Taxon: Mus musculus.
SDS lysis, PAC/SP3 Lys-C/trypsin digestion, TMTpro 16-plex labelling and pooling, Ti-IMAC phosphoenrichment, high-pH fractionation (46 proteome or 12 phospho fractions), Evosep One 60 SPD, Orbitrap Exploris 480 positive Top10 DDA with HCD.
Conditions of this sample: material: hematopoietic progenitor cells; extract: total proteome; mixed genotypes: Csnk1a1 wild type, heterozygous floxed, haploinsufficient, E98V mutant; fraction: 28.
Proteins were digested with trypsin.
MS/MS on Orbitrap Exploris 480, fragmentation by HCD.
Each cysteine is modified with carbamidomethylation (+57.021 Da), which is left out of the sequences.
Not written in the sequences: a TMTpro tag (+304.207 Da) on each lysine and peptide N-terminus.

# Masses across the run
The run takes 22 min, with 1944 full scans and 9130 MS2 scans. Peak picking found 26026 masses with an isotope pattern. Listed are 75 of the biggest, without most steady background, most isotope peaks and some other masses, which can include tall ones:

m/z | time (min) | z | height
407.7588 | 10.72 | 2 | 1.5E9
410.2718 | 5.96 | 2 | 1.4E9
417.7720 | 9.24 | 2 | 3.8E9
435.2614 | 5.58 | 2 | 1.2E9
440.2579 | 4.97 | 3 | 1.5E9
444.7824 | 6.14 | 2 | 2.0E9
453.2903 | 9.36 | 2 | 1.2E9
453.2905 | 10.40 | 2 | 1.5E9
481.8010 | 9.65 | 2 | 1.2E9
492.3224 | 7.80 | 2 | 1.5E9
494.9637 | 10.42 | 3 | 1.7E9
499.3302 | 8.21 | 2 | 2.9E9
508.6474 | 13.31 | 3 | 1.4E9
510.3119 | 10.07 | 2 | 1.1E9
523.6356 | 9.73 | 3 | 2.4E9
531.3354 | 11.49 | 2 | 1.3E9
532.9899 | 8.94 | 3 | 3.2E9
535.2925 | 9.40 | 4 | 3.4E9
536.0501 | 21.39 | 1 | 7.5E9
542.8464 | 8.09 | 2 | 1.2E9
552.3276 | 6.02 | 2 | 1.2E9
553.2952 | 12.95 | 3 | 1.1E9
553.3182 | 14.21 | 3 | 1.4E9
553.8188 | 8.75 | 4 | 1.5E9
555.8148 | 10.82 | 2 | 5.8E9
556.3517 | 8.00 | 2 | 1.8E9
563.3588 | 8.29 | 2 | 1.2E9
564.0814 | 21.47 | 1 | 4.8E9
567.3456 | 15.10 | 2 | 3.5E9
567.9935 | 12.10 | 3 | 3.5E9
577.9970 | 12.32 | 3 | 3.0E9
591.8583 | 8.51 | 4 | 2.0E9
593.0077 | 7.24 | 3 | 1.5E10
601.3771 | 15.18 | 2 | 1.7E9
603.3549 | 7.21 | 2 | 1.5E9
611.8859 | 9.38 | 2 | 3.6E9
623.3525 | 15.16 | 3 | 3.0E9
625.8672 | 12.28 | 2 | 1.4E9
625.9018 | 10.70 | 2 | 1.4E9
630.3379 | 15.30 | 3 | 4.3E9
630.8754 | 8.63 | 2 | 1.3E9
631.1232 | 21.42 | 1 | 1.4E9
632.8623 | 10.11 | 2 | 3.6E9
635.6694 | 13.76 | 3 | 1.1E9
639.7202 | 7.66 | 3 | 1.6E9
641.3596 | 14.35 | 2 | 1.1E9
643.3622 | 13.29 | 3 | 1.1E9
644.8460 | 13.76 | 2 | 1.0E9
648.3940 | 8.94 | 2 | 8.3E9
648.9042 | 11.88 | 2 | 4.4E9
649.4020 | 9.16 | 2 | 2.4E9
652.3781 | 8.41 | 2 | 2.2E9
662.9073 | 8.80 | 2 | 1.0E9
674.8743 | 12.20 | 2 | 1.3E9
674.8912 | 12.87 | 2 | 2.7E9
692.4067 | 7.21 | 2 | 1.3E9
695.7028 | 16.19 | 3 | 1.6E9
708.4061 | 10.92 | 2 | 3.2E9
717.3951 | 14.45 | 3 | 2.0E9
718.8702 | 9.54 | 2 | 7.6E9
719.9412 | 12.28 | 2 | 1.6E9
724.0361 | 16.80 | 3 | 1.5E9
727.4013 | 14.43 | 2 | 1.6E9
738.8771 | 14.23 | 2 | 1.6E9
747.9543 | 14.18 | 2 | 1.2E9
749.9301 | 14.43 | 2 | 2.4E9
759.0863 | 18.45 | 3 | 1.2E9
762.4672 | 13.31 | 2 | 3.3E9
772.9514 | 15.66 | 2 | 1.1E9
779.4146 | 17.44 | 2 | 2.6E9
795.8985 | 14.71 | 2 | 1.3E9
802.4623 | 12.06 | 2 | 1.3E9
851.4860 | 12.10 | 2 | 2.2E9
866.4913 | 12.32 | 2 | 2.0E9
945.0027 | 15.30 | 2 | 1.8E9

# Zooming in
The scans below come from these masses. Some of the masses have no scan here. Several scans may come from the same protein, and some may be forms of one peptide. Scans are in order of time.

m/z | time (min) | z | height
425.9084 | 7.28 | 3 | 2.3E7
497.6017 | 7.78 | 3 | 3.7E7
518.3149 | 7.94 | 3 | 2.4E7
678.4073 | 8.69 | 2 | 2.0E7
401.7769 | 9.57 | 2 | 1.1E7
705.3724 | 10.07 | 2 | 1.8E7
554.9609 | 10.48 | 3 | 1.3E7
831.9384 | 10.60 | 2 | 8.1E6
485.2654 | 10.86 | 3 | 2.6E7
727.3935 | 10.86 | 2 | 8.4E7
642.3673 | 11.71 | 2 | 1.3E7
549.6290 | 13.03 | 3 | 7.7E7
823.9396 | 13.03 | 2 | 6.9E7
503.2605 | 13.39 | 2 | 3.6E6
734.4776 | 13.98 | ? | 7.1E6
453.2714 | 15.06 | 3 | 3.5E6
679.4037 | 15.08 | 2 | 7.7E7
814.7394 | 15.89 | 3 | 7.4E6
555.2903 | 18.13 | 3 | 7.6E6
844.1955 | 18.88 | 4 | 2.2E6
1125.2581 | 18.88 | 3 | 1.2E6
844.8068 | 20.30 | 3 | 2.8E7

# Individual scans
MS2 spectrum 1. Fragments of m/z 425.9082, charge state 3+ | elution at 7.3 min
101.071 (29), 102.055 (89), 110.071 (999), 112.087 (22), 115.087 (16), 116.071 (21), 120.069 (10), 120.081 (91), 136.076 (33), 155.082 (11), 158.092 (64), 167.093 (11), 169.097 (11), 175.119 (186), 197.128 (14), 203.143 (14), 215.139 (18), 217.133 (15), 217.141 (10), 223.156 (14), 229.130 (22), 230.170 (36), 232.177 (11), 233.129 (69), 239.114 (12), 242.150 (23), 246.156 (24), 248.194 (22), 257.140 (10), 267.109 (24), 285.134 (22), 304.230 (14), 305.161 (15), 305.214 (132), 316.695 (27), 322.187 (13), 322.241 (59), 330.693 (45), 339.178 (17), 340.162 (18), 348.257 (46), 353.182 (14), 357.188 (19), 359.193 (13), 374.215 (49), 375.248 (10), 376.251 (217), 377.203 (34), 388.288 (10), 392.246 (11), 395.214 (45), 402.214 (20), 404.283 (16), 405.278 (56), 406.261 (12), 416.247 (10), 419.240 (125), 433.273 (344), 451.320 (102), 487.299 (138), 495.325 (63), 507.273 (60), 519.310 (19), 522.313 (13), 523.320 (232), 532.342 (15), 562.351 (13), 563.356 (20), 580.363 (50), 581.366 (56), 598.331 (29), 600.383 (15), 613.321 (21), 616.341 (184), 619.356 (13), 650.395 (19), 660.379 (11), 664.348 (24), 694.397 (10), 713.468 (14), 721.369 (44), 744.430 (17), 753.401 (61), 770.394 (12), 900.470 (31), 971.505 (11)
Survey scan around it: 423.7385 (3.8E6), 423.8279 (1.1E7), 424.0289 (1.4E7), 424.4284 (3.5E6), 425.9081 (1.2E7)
Shortlist:
1. AFHEIQAR	99%
Source protein: Ribosome assembly protein METTL17, mitochondrial (Mettl17, Q3U2U7)
Explained peaks: 175.119 y_1 | 246.156 y_2 | 374.215 y_3 | 487.299 y_4 | 616.341 y_5 | 753.401 y_6 | 377.203 y_6++ | 900.470 y_7 | 376.251 b_1 | 523.320 b_2 | 660.379 b_3 | 330.693 b_3++ | 395.214 b_4++ | 158.092 y_1-NH3 | 229.130 y_2-NH3 | 357.188 y_3-NH3 | 598.331 y_5-H2O | 507.273 b_6-NH3++ | 348.257 a_1 | 495.325 a_2 | 239.114 internal HE-CO | 242.150 internal IQ | 257.140 internal FH-CO | 267.109 internal HE | 285.134 internal FH | 101.071 immonium Q | 102.055 immonium E | 110.071 immonium H | 112.087 immonium R-NH3 | 120.081 immonium F | 305.214 tag ion

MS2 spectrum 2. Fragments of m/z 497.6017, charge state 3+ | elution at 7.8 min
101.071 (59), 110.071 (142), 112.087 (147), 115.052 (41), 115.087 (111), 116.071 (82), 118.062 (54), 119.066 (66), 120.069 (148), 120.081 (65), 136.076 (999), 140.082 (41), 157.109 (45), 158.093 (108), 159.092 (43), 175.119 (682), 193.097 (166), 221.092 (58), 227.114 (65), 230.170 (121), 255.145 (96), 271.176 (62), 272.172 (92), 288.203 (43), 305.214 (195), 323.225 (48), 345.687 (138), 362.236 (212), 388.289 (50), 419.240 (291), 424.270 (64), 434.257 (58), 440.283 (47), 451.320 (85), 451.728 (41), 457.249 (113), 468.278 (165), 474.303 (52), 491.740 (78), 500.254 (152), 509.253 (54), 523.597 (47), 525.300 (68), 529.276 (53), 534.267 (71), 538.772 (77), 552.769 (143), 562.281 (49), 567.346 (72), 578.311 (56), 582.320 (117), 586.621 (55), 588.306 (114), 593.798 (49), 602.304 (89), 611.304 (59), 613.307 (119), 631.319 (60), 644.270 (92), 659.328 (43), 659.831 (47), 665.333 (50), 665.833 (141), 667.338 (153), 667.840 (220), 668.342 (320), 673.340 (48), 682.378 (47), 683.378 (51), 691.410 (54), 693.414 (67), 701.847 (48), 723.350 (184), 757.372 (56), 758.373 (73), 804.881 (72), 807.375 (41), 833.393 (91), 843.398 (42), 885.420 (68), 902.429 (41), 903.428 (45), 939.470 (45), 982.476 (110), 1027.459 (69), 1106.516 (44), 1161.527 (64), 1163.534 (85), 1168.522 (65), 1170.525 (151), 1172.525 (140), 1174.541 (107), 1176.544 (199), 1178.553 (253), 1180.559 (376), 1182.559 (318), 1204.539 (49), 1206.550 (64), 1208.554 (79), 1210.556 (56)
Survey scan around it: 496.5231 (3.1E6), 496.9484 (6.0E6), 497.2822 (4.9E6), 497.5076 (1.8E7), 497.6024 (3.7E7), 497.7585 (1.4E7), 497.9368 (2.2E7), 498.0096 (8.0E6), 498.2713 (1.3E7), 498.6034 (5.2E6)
Shortlist: none found

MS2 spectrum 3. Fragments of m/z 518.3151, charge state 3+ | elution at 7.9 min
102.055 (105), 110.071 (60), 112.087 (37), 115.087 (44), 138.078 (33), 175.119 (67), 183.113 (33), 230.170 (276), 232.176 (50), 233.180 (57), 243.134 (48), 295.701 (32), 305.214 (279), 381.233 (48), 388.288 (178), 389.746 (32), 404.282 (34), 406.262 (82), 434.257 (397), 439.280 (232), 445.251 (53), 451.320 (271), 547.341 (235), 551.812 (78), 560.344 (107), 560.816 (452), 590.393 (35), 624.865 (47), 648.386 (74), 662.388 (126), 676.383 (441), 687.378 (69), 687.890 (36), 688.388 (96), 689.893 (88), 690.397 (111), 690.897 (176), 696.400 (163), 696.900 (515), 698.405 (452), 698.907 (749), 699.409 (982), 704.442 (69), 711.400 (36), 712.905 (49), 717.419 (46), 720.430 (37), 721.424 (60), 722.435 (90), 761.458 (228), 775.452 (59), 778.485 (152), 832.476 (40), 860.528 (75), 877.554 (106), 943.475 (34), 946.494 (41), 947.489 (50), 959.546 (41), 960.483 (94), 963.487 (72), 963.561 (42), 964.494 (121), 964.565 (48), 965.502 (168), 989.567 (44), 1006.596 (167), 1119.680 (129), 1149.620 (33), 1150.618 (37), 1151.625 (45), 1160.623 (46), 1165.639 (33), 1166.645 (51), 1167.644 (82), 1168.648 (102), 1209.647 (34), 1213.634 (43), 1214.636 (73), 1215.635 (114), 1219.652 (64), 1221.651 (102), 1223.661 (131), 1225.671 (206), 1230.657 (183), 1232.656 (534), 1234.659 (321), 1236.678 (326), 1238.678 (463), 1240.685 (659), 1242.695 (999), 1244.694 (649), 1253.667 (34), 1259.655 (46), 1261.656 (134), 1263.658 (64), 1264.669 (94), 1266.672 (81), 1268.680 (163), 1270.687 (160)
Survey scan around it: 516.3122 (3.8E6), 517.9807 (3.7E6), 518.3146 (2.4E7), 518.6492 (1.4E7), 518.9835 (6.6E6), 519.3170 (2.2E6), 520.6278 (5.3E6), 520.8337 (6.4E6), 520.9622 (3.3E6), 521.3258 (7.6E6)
Shortlist:
1. EIEVGGGRK	99%
Source protein: Small ribosomal subunit protein eS7 (Rps7, P62082)
Explained peaks: 451.320 y_1 | 778.485 y_5 | 389.746 y_5++ | 877.554 y_6 | 439.280 y_6++ | 1006.596 y_7 | 1119.680 y_8 | 560.344 y_8++ | 434.257 b_1 | 547.341 b_2 | 676.383 b_3 | 775.452 b_4 | 832.476 b_5 | 551.812 b_8++ | 590.393 y_2-NH3 | 295.701 y_2-NH3++ | 704.442 y_4-NH3 | 761.458 y_5-NH3 | 381.233 y_5-NH3++ | 860.528 y_6-NH3 | 989.567 y_7-NH3 | 406.262 a_1 | 648.386 a_3 | 102.055 immonium E | 112.087 immonium R-NH3 | 305.214 tag ion

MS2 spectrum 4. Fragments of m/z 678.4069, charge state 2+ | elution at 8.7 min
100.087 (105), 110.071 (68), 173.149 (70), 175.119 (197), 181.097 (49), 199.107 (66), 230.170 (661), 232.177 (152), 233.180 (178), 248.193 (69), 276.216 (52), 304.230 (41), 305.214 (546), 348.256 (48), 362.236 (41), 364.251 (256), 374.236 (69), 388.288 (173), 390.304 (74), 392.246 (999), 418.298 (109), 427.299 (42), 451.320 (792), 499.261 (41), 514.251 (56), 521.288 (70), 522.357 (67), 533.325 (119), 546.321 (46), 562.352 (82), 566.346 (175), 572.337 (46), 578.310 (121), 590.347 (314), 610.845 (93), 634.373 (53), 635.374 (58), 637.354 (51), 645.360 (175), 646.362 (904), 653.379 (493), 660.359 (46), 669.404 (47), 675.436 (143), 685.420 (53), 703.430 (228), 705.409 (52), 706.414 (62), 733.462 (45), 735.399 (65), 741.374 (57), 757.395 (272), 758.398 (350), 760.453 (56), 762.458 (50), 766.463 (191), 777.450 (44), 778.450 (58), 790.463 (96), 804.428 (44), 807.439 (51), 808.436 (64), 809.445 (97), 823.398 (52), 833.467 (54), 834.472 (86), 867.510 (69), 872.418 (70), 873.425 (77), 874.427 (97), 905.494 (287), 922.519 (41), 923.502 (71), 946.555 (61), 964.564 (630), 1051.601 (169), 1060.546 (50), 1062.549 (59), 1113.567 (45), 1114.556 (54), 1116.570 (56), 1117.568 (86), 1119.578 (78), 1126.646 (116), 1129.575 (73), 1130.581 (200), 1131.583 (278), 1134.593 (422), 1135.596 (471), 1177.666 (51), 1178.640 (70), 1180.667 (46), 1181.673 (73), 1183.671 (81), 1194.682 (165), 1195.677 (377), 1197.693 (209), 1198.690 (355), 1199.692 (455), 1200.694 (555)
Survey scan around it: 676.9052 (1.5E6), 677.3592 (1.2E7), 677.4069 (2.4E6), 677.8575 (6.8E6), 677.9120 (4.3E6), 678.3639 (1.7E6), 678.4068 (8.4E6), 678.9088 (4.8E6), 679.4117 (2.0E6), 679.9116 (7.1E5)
Shortlist:
1. SPTISDK	99%
Source protein: Zinc finger protein 609 (Znf609, Q8BZ47)
Explained peaks: 451.320 y_1 | 566.346 y_2 | 653.379 y_3 | 766.463 y_4 | 867.510 y_5 | 964.564 y_6 | 392.246 b_1 | 590.347 b_3 | 703.430 b_4 | 790.463 b_5 | 905.494 b_6 | 635.374 y_3-H2O | 946.555 y_6-H2O | 572.337 b_3-H2O | 685.420 b_4-H2O | 364.251 a_1 | 562.352 a_3 | 675.436 a_4 | 669.404 p-H2O++ | 514.251 internal PTISD | 305.214 tag ion

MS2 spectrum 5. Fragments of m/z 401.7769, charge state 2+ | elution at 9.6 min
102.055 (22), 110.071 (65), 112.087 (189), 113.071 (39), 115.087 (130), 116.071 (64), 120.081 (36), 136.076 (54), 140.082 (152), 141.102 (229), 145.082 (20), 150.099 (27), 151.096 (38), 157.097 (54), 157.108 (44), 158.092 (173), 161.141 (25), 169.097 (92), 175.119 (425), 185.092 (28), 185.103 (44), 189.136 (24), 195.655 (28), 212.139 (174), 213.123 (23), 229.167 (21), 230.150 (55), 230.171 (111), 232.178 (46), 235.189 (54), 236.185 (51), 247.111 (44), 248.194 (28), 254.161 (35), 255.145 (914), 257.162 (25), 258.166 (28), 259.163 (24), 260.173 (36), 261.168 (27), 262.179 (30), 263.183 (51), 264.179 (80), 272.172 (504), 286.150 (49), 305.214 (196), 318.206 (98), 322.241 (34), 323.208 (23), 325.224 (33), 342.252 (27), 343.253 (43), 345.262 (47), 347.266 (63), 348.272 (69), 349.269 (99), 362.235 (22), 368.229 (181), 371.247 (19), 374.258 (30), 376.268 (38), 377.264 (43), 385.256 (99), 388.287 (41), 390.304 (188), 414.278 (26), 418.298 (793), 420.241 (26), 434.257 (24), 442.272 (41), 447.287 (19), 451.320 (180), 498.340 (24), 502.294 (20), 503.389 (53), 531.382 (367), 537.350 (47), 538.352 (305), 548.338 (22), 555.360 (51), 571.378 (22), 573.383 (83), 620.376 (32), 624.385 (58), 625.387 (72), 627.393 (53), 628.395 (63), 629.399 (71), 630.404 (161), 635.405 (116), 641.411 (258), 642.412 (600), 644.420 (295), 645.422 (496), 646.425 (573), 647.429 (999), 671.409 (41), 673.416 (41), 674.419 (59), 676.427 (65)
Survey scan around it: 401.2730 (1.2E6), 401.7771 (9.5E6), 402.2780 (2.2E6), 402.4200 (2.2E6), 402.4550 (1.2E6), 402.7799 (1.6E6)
Shortlist: none found

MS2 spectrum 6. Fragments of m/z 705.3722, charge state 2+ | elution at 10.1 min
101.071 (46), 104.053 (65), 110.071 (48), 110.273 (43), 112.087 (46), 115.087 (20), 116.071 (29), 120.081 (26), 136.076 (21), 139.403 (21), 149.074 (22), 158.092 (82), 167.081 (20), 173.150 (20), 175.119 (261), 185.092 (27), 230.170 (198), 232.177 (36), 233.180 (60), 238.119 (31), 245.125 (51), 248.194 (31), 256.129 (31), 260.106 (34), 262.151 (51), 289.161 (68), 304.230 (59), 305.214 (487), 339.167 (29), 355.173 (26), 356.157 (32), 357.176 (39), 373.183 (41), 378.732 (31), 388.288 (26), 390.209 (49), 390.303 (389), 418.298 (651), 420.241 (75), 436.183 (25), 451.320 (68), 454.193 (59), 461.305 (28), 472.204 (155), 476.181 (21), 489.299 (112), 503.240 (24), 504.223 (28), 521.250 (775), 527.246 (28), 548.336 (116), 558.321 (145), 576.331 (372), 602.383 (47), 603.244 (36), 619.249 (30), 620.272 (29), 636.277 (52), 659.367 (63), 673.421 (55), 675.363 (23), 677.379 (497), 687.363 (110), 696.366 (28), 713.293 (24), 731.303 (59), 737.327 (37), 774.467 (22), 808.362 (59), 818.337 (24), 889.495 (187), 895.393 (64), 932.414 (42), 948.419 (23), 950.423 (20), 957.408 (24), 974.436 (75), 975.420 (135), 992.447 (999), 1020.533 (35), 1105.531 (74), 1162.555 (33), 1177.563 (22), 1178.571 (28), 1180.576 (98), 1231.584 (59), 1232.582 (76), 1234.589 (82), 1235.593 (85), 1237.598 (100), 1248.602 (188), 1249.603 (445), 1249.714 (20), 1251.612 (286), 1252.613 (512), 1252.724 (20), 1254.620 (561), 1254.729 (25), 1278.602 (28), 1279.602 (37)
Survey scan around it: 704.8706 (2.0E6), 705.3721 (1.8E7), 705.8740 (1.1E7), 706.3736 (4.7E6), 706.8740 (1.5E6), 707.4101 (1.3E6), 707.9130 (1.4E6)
Shortlist:
1. LPSATDMQSR	99%
Source protein: E3 ubiquitin-protein ligase MYCBP2 (Mycbp2, Q7TPH6)
Explained peaks: 175.119 y_1 | 262.151 y_2 | 390.209 y_3 | 521.250 y_4 | 636.277 y_5 | 737.327 y_6 | 808.362 y_7 | 895.393 y_8 | 992.447 y_9 | 418.298 b_1 | 602.383 b_3 | 673.421 b_4 | 774.467 b_5 | 889.495 b_6 | 1020.533 b_7 | 158.092 y_1-NH3 | 245.125 y_2-NH3 | 373.183 y_3-NH3 | 503.240 y_4-H2O | 504.223 y_4-NH3 | 619.249 y_5-NH3 | 974.436 y_9-H2O | 975.420 y_9-NH3 | 390.303 a_1 | 696.366 p-H2O++ | 238.119 internal PSA-H2O | 256.129 internal PSA | 357.176 internal PSAT | 472.204 internal PSATD | 476.181 internal TDMQ | 603.244 internal PSATDM | 101.071 immonium Q | 104.053 immonium M | 112.087 immonium R-NH3 | 305.214 tag ion

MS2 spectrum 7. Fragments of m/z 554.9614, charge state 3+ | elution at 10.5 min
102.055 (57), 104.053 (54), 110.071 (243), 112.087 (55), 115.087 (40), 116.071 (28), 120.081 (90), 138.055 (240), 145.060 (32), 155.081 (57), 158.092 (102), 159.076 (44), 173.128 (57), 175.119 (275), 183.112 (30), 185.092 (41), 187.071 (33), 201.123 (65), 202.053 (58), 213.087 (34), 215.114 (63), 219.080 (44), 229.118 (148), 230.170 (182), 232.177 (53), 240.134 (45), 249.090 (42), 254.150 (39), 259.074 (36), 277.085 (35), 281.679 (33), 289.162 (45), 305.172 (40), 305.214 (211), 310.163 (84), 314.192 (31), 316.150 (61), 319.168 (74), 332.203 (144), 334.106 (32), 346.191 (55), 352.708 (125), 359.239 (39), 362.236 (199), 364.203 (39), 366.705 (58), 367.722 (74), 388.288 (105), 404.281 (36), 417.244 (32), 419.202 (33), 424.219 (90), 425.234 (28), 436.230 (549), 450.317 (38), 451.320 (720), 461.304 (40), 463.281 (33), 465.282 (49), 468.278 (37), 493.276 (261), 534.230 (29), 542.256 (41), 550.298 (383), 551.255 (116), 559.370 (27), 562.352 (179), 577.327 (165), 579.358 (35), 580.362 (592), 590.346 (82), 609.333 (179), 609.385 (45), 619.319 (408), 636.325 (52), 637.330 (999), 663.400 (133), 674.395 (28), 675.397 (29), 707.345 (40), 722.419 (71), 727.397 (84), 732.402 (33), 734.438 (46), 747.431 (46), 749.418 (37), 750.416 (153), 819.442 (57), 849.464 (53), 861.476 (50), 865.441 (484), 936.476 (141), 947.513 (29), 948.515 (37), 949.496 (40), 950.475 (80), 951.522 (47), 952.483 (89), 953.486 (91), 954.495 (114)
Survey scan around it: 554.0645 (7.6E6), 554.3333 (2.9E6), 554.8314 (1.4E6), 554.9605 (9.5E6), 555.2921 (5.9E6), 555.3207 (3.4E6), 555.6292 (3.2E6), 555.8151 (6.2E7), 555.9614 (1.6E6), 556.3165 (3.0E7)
Shortlist:
1. GMGSLDAM[+15.9949]EK	99%
Source protein: Inosine-5'-monophosphate dehydrogenase 1 (Impdh1, P50096)
Explained peaks: 451.320 y_1 | 580.362 y_2 | 727.397 y_3 | 364.203 y_3++ | 362.236 b_1 | 493.276 b_2 | 550.298 b_3 | 637.330 b_4 | 750.416 b_5 | 865.441 b_6 | 936.476 b_7 | 562.352 y_2-H2O | 281.679 y_2-H2O++ | 663.400 y_3-CH4SO | 332.203 y_3-CH4SO++ | 734.438 y_4-CH4SO | 849.464 y_5-CH4SO | 619.319 b_4-H2O | 732.402 b_5-H2O | 465.282 a_2 | 609.333 a_4 | 722.419 a_5 | 145.060 internal GS | 159.076 internal DA-CO | 173.128 internal SL-CO | 183.112 internal SL-H2O | 187.071 internal DA | 201.123 internal SL | 219.080 internal AM[+15.9949] | 229.118 internal LD | 249.090 internal M[+15.9949]E-CO | 259.074 internal M[+15.9949]E-H2O | 277.085 internal M[+15.9949]E | 316.150 internal SLD | 334.106 internal DAM[+15.9949] | 102.055 immonium E | 104.053 immonium M | 305.214 tag ion

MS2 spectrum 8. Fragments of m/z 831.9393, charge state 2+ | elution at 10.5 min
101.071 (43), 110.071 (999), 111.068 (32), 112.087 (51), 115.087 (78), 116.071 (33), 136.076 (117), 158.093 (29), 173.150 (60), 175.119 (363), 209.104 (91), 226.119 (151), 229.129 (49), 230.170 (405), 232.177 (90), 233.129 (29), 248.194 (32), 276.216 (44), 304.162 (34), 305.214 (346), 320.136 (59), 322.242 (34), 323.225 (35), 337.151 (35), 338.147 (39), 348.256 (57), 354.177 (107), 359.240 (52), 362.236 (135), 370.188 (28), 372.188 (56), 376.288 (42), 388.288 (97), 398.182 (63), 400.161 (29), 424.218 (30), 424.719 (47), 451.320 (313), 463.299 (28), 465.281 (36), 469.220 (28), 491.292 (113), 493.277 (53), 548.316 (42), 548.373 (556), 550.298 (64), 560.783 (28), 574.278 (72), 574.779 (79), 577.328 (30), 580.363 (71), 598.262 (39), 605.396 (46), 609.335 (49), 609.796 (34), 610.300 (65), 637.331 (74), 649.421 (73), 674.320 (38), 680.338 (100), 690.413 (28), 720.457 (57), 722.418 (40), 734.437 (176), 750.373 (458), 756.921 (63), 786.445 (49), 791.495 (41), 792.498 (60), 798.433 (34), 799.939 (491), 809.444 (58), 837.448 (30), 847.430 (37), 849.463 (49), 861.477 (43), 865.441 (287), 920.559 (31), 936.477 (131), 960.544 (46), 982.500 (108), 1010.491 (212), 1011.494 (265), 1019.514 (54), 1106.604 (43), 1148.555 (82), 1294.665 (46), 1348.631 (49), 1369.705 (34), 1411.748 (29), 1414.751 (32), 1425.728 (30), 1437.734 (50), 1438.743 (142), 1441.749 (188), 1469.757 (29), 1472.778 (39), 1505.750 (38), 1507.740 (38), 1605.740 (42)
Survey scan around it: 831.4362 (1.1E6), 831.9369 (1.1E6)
Same neutral mass as scan 7, in a different charge state and at about the same time. The peaks in common include scan 7's b_1, b_2, b_3, b_4, b_6, b_7, y_1 and y_2.
Shortlist:
1. GMGSLDAM[+15.9949]EK	90%
Source protein: Inosine-5'-monophosphate dehydrogenase 1 (Impdh1, P50096)
Explained peaks: 451.320 y_1 | 580.363 y_2 | 798.433 y_4 | 362.236 b_1 | 493.277 b_2 | 550.298 b_3 | 637.331 b_4 | 865.441 b_6 | 936.477 b_7 | 734.437 y_4-CH4SO | 849.463 y_5-CH4SO | 1106.604 y_8-CH4SO | 847.430 b_6-H2O | 1019.514 b_8-CH4SO | 1148.555 b_9-CH4SO | 465.281 a_2 | 609.335 a_4 | 837.448 a_6 | 799.939 p-CH4SO++ | 305.214 tag ion

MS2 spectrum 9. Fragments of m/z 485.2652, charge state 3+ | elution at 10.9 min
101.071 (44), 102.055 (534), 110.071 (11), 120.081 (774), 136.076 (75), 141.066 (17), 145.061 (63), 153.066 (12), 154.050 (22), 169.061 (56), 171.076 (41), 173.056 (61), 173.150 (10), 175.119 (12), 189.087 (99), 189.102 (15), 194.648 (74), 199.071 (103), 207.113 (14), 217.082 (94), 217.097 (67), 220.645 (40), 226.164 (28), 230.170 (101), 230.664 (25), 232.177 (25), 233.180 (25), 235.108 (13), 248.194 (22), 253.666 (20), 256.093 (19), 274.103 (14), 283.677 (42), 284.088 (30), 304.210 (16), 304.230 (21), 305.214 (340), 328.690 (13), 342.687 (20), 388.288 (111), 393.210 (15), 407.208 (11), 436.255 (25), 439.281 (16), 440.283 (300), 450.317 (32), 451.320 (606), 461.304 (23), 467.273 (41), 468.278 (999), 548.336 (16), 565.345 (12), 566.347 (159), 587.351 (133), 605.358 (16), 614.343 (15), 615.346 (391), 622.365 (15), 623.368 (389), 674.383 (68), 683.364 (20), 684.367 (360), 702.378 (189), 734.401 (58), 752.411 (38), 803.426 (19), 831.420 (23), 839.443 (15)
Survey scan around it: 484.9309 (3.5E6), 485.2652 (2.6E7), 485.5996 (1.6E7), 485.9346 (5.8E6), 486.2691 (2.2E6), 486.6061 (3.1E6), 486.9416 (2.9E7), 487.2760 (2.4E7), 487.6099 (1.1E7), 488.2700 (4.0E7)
Shortlist:
1. YFSEGDK	99%
Source protein: Inosine-5'-monophosphate dehydrogenase 1 (Impdh1, P50096)
Explained peaks: 451.320 y_1 | 226.164 y_1++ | 566.347 y_2 | 283.677 y_2++ | 623.368 y_3 | 752.411 y_4 | 839.443 y_5 | 468.278 b_1 | 615.346 b_2 | 702.378 b_3 | 831.420 b_4 | 548.336 y_2-H2O | 605.358 y_3-H2O | 734.401 y_4-H2O | 684.367 b_3-H2O | 440.283 a_1 | 587.351 a_2 | 674.383 a_3 | 803.426 a_4 | 145.061 internal GD-CO | 173.056 internal GD | 189.087 internal SE-CO | 199.071 internal SE-H2O | 207.113 internal FS-CO | 217.082 internal SE | 217.097 internal FS-H2O | 235.108 internal FS | 256.093 internal SEG-H2O | 274.103 internal SEG | 102.055 immonium E | 120.081 immonium F | 136.076 immonium Y | 305.214 tag ion

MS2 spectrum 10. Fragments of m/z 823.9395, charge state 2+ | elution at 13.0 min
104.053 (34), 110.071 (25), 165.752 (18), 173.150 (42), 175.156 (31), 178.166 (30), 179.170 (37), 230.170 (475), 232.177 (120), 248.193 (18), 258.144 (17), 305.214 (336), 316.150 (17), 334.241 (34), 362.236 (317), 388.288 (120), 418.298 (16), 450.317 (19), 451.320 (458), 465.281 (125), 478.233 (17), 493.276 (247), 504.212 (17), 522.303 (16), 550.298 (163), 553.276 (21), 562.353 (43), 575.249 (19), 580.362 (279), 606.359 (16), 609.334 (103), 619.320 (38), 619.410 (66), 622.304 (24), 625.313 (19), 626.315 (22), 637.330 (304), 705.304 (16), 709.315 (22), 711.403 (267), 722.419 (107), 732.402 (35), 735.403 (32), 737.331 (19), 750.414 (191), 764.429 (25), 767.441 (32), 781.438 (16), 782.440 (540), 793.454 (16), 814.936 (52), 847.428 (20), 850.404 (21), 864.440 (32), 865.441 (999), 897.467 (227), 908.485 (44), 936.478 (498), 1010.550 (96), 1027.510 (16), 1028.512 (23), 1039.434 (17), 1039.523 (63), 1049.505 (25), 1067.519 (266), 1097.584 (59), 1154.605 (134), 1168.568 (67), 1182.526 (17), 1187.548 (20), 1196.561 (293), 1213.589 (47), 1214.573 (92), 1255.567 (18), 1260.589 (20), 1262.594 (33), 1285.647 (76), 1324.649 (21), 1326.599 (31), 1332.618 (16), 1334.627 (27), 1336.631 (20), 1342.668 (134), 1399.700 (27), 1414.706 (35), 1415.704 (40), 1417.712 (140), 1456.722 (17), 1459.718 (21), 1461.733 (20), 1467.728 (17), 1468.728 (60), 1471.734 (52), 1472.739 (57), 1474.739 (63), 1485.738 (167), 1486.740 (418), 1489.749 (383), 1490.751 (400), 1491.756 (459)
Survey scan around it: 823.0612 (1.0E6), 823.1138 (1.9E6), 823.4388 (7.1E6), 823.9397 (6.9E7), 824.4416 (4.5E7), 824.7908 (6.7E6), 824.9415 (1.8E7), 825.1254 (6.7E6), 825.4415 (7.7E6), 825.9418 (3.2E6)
Relative to scan 7, the neutral mass is about 16.00 Da lighter. The peaks in common include that scan's b_2, b_3, b_4, b_5, b_6, b_7, y_1 and y_2. Moved by the same mass: that scan's y_3 to 711.403.
Shortlist:
1. GMGSLDAMEK	99%
Source protein: Inosine-5'-monophosphate dehydrogenase 1 (Impdh1, P50096)
Explained peaks: 451.320 y_1 | 580.362 y_2 | 711.403 y_3 | 782.440 y_4 | 897.467 y_5 | 1010.550 y_6 | 1097.584 y_7 | 1154.605 y_8 | 1285.647 y_9 | 362.236 b_1 | 493.276 b_2 | 550.298 b_3 | 637.330 b_4 | 750.414 b_5 | 865.441 b_6 | 936.478 b_7 | 1067.519 b_8 | 1196.561 b_9 | 562.353 y_2-H2O | 764.429 y_4-H2O | 619.320 b_4-H2O | 732.402 b_5-H2O | 847.428 b_6-H2O | 1049.505 b_8-H2O | 334.241 a_1 | 465.281 a_2 | 522.303 a_3 | 609.334 a_4 | 722.419 a_5 | 908.485 a_7 | 1039.523 a_8 | 1168.568 a_9 | 814.936 p-H2O++ | 258.144 internal GSL | 316.150 internal SLD | 104.053 immonium M | 305.214 tag ion

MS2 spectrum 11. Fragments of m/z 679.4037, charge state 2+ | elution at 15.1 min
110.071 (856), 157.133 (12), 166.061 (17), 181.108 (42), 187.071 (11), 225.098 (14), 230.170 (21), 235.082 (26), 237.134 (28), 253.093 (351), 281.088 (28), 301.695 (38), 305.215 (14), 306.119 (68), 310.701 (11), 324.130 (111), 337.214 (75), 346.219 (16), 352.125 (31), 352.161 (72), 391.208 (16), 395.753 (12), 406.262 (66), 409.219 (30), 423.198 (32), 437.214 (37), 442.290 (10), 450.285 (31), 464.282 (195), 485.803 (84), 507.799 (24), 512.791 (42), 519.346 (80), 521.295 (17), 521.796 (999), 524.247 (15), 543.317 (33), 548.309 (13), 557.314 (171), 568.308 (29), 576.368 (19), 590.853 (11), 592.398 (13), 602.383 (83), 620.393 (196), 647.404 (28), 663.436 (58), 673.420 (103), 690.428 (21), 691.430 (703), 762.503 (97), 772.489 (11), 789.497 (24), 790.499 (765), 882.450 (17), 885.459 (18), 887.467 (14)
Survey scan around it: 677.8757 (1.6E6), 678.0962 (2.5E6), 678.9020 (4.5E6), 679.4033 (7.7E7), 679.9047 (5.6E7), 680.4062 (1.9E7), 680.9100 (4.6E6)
Shortlist:
1. TLTAVHDAIL	99%
Source protein: Small ribosomal subunit protein eS7 (Rps7, P62082)
Explained peaks: 568.308 y_5 | 406.262 b_1 | 519.346 b_2 | 620.393 b_3 | 691.430 b_4 | 790.499 b_5 | 464.282 b_6++ | 521.796 b_7++ | 557.314 b_8++ | 602.383 b_3-H2O | 673.420 b_4-H2O | 772.489 b_5-H2O | 512.791 b_7-H2O++ | 548.309 b_8-H2O++ | 592.398 a_3 | 663.436 a_4 | 762.503 a_5 | 187.071 internal DA | 225.098 internal HD-CO | 237.134 internal VH | 253.093 internal HD | 324.130 internal HDA | 352.161 internal VHD | 409.219 internal TAVH | 423.198 internal AVHD | 437.214 internal HDAI | 110.071 immonium H | 305.215 tag ion

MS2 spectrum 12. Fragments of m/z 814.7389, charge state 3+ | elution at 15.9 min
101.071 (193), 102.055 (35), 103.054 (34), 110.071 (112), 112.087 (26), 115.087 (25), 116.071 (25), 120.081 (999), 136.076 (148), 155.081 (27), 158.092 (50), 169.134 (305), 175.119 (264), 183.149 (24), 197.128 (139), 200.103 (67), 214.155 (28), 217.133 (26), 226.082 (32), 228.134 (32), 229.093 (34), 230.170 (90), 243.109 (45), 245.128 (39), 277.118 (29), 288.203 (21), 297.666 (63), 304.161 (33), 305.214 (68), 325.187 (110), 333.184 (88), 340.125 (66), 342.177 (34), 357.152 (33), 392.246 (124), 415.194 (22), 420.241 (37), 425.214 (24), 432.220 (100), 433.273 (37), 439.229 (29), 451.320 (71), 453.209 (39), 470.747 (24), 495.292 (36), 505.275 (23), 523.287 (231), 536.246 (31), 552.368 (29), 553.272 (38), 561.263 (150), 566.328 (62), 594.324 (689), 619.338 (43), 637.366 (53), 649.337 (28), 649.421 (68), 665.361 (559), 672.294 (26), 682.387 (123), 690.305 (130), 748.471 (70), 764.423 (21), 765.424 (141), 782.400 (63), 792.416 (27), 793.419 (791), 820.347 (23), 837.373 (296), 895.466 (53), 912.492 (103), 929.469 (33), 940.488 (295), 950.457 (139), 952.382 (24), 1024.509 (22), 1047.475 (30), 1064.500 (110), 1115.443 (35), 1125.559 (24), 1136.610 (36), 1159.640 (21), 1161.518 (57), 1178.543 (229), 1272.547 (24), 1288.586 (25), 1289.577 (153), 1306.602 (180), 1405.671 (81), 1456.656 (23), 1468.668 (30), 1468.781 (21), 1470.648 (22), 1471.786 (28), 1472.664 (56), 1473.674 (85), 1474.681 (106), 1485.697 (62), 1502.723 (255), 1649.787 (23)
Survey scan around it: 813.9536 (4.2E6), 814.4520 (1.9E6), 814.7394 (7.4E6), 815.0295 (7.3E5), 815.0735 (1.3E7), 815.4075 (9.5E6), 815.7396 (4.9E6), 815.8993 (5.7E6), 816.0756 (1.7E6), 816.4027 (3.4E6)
Shortlist:
1. SMAAQFPVQNNLFEEQER	99%
Source protein: TRAF-type zinc finger domain-containing protein 1 (Trafd1, Q3UDK1)
Explained peaks: 175.119 y_1 | 304.161 y_2 | 432.220 y_3 | 561.263 y_4 | 690.305 y_5 | 837.373 y_6 | 950.457 y_7 | 1064.500 y_8 | 1178.543 y_9 | 1306.602 y_10 | 1405.671 y_11 | 1502.723 y_12 | 1649.787 y_13 | 392.246 b_1 | 523.287 b_2 | 594.324 b_3 | 665.361 b_4 | 793.419 b_5 | 940.488 b_6 | 1136.610 b_8 | 158.092 y_1-NH3 | 415.194 y_3-NH3 | 672.294 y_5-H2O | 820.347 y_6-NH3 | 1047.475 y_8-NH3 | 1161.518 y_9-NH3 | 1288.586 y_10-H2O | 1289.577 y_10-NH3 | 1485.697 y_12-NH3 | 505.275 b_2-H2O | 495.292 a_2 | 566.328 a_3 | 637.366 a_4 | 765.424 a_5 | 912.492 a_6 | 169.134 internal PV-CO | 197.128 internal PV | 200.103 internal AQ | 217.133 internal FP-CO | 228.134 internal VQ | 229.093 internal NN | 243.109 internal QN | 245.128 internal FP | 277.118 internal FE | 325.187 internal PVQ | 342.177 internal VQN | 357.152 internal QNN | 439.229 internal PVQN | 553.272 internal PVQNN | 101.071 immonium Q | 102.055 immonium E | 112.087 immonium R-NH3 | 120.081 immonium F | 305.214 tag ion

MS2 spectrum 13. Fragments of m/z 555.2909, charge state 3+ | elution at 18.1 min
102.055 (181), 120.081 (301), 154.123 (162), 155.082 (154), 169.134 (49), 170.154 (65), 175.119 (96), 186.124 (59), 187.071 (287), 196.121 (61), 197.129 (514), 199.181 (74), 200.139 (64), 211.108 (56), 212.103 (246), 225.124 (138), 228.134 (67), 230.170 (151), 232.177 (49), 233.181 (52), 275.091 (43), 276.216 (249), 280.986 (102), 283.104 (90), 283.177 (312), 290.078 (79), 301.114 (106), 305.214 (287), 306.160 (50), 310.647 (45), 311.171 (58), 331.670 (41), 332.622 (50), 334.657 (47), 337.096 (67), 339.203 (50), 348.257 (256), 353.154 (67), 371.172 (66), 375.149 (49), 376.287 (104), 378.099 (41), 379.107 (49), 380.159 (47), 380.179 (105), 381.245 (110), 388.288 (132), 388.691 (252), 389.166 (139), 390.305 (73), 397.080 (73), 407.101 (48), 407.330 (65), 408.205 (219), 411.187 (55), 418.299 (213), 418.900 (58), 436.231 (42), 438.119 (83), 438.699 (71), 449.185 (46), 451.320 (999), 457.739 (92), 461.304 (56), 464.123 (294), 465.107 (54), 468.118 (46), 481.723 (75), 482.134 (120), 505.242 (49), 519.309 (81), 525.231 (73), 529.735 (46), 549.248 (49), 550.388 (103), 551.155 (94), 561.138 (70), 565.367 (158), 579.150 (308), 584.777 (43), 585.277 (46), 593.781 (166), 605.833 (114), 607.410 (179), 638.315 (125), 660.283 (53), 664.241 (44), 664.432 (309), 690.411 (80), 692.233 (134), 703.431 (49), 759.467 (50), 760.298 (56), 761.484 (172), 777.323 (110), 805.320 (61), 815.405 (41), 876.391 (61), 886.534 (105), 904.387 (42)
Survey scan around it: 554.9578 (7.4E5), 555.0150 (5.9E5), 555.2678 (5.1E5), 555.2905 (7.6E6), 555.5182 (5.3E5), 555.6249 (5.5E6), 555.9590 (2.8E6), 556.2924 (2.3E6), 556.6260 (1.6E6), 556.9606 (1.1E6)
Shortlist: no peptide assigned

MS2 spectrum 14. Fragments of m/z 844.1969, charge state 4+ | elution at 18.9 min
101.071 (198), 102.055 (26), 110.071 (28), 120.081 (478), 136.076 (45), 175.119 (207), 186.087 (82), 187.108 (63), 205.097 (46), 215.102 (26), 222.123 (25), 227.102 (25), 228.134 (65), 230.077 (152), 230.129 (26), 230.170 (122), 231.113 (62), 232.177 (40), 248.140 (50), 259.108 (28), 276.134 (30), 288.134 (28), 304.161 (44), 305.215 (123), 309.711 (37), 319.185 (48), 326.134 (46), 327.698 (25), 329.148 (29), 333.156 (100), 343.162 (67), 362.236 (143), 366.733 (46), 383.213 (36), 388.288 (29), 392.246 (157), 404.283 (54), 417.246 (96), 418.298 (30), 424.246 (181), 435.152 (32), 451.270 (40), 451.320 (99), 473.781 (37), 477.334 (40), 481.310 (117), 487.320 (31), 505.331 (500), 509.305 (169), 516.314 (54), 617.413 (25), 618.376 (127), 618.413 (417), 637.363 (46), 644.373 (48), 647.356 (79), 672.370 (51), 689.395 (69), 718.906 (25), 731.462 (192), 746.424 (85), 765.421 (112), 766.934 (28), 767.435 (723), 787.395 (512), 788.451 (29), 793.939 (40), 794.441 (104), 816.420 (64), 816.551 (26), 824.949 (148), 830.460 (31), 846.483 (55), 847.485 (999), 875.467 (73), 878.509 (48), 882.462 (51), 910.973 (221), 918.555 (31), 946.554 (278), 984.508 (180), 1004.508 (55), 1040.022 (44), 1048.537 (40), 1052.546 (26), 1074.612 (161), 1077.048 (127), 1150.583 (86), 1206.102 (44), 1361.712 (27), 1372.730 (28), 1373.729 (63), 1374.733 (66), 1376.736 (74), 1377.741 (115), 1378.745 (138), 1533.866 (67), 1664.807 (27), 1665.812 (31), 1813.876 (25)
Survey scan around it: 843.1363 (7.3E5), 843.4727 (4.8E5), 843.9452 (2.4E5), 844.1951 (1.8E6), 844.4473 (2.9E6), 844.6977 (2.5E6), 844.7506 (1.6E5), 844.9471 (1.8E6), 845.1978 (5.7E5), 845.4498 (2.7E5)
Shortlist:
1. SLLNDVQFGQFGDDPKEEVMVLER	99%
Source protein: Cyclin-K (Ccnk, O88874)
Explained peaks: 175.119 y_1 | 304.161 y_2 | 417.246 y_3 | 516.314 y_4 | 647.356 y_5 | 746.424 y_6 | 875.467 y_7 | 1004.508 y_8 | 718.906 y_9++ | 1533.866 y_10 | 767.435 y_10++ | 824.949 y_11++ | 882.462 y_12++ | 910.973 y_13++ | 984.508 y_14++ | 1048.537 y_15++ | 1077.048 y_16++ | 1150.583 y_17++ | 392.246 b_1 | 505.331 b_2 | 618.413 b_3 | 847.485 b_5 | 946.554 b_6 | 1074.612 b_7 | 1040.022 y_15-NH3++ | 1206.102 y_18-NH3++ | 487.320 b_2-H2O | 830.460 b_5-NH3 | 477.334 a_2 | 918.555 a_6 | 186.087 internal GQ | 187.108 internal DV-CO | 205.097 internal FG | 215.102 internal DV | 228.134 internal LN | 230.077 internal ND | 248.140 internal QF-CO | 276.134 internal QF | 329.148 internal NDV | 333.156 internal QFG | 343.162 internal LND | 435.152 internal FGDD | 788.451 internal PKEE | 101.071 immonium Q | 102.055 immonium E | 120.081 immonium F | 305.215 tag ion

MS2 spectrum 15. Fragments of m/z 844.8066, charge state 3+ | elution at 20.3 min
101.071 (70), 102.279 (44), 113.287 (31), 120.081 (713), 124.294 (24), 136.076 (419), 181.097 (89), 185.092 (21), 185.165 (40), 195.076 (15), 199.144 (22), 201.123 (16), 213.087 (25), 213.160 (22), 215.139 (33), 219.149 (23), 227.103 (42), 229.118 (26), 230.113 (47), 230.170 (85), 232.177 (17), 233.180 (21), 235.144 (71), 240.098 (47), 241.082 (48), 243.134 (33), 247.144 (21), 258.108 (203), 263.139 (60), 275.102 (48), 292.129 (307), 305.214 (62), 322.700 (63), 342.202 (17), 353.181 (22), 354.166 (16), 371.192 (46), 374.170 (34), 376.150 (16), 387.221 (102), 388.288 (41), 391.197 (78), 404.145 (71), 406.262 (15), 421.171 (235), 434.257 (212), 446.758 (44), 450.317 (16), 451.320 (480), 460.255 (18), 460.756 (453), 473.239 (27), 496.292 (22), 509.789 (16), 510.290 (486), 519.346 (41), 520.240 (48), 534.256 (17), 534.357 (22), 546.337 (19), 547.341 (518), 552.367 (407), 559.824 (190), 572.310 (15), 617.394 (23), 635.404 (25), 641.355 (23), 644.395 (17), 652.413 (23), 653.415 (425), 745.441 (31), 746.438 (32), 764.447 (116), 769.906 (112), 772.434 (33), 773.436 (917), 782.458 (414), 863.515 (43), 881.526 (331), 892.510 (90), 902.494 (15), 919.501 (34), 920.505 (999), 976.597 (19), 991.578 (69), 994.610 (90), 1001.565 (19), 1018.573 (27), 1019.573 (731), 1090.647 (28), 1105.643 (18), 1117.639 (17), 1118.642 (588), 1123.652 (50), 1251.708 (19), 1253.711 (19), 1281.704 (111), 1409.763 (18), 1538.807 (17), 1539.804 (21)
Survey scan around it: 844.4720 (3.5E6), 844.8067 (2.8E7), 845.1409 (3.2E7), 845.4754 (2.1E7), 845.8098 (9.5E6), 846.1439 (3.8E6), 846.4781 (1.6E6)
Shortlist:
1. ELPEFVVYQEIVETTK	99%
Source protein: DEAH (Asp-Glu-Ala-His) box polypeptide 37 (Dhx37, Q6NZL1)
Explained peaks: 451.320 y_1 | 552.367 y_2 | 653.415 y_3 | 782.458 y_4 | 881.526 y_5 | 994.610 y_6 | 1123.652 y_7 | 1251.708 y_8 | 434.257 b_1 | 547.341 b_2 | 644.395 b_3 | 773.436 b_4 | 920.505 b_5 | 1019.573 b_6 | 1118.642 b_7 | 1281.704 b_8 | 1409.763 b_9 | 1538.807 b_10 | 534.357 y_2-H2O | 635.404 y_3-H2O | 764.447 y_4-H2O | 863.515 y_5-H2O | 976.597 y_6-H2O | 1105.643 y_7-H2O | 902.494 b_5-H2O | 1001.565 b_6-H2O | 406.262 a_1 | 519.346 a_2 | 745.441 a_4 | 892.510 a_5 | 991.578 a_6 | 1090.647 a_7 | 1253.711 a_8 | 185.165 internal IV-CO | 199.144 internal VV | 201.123 internal VE-CO | 213.160 internal IV | 215.139 internal EI-CO | 219.149 internal FV-CO | 227.103 internal PE | 229.118 internal VE | 230.113 internal QE-CO | 235.144 internal VY-CO | 240.098 internal QE-H2O | 243.134 internal EI | 247.144 internal FV | 258.108 internal QE | 263.139 internal VY | 292.129 internal YQ | 342.202 internal EIV | 353.181 internal QEI-H2O | 371.192 internal QEI | 374.170 internal PEF | 391.197 internal VYQ | 421.171 internal YQE | 473.239 internal PEFV | 520.240 internal VYQE | 534.256 internal YQEI | 572.310 internal PEFVV | 101.071 immonium Q | 120.081 immonium F | 136.076 immonium Y | 305.214 tag ion | 1539.804 b_10 13C

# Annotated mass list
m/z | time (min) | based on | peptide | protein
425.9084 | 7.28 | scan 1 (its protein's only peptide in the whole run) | AFHEIQAR | Mettl17 (rests on one peptide)
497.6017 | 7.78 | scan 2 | not assigned | -
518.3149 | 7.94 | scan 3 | EIEVGGGRK | Rps7
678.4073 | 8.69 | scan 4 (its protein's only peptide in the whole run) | SPTISDK | Znf609 (rests on one peptide)
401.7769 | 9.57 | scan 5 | not assigned | -
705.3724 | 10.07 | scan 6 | LPSATDMQSR | Mycbp2
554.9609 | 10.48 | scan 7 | GMGSLDAM[+15.9949]EK | Impdh1
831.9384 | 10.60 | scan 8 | GMGSLDAM[+15.9949]EK | Impdh1
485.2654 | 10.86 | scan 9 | YFSEGDK | Impdh1
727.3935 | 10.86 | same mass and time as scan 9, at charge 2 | YFSEGDK | Impdh1
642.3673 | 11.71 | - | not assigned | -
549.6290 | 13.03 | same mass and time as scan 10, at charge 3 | GMGSLDAMEK | Impdh1
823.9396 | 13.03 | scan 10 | GMGSLDAMEK | Impdh1
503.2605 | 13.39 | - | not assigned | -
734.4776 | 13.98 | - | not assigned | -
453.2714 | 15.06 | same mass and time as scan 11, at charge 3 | TLTAVHDAIL | Rps7
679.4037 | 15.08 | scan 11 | TLTAVHDAIL | Rps7
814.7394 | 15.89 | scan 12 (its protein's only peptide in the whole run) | SMAAQFPVQNNLFEEQER | Trafd1 (rests on one peptide)
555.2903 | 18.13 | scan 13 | not assigned | -
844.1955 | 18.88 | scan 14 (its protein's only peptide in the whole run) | SLLNDVQFGQFGDDPKEEVMVLER | Ccnk (rests on one peptide)
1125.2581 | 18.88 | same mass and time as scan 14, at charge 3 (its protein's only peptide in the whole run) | SLLNDVQFGQFGDDPKEEVMVLER | Ccnk (rests on one peptide)
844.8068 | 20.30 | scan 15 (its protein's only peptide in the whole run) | ELPEFVVYQEIVETTK | Dhx37 (rests on one peptide)

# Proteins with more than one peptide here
- Scans 3 and 11: 2 peptides of Small ribosomal subunit protein eS7 (Rps7, P62082). These scans cover residues 50-58 and 121-130 of its 194 residues.
- Scans 7, 8, 9 and 10: 2 peptides of Inosine-5'-monophosphate dehydrogenase 1 (Impdh1, P50096). These scans cover residues 413-422 and 430-436 of its 514 residues.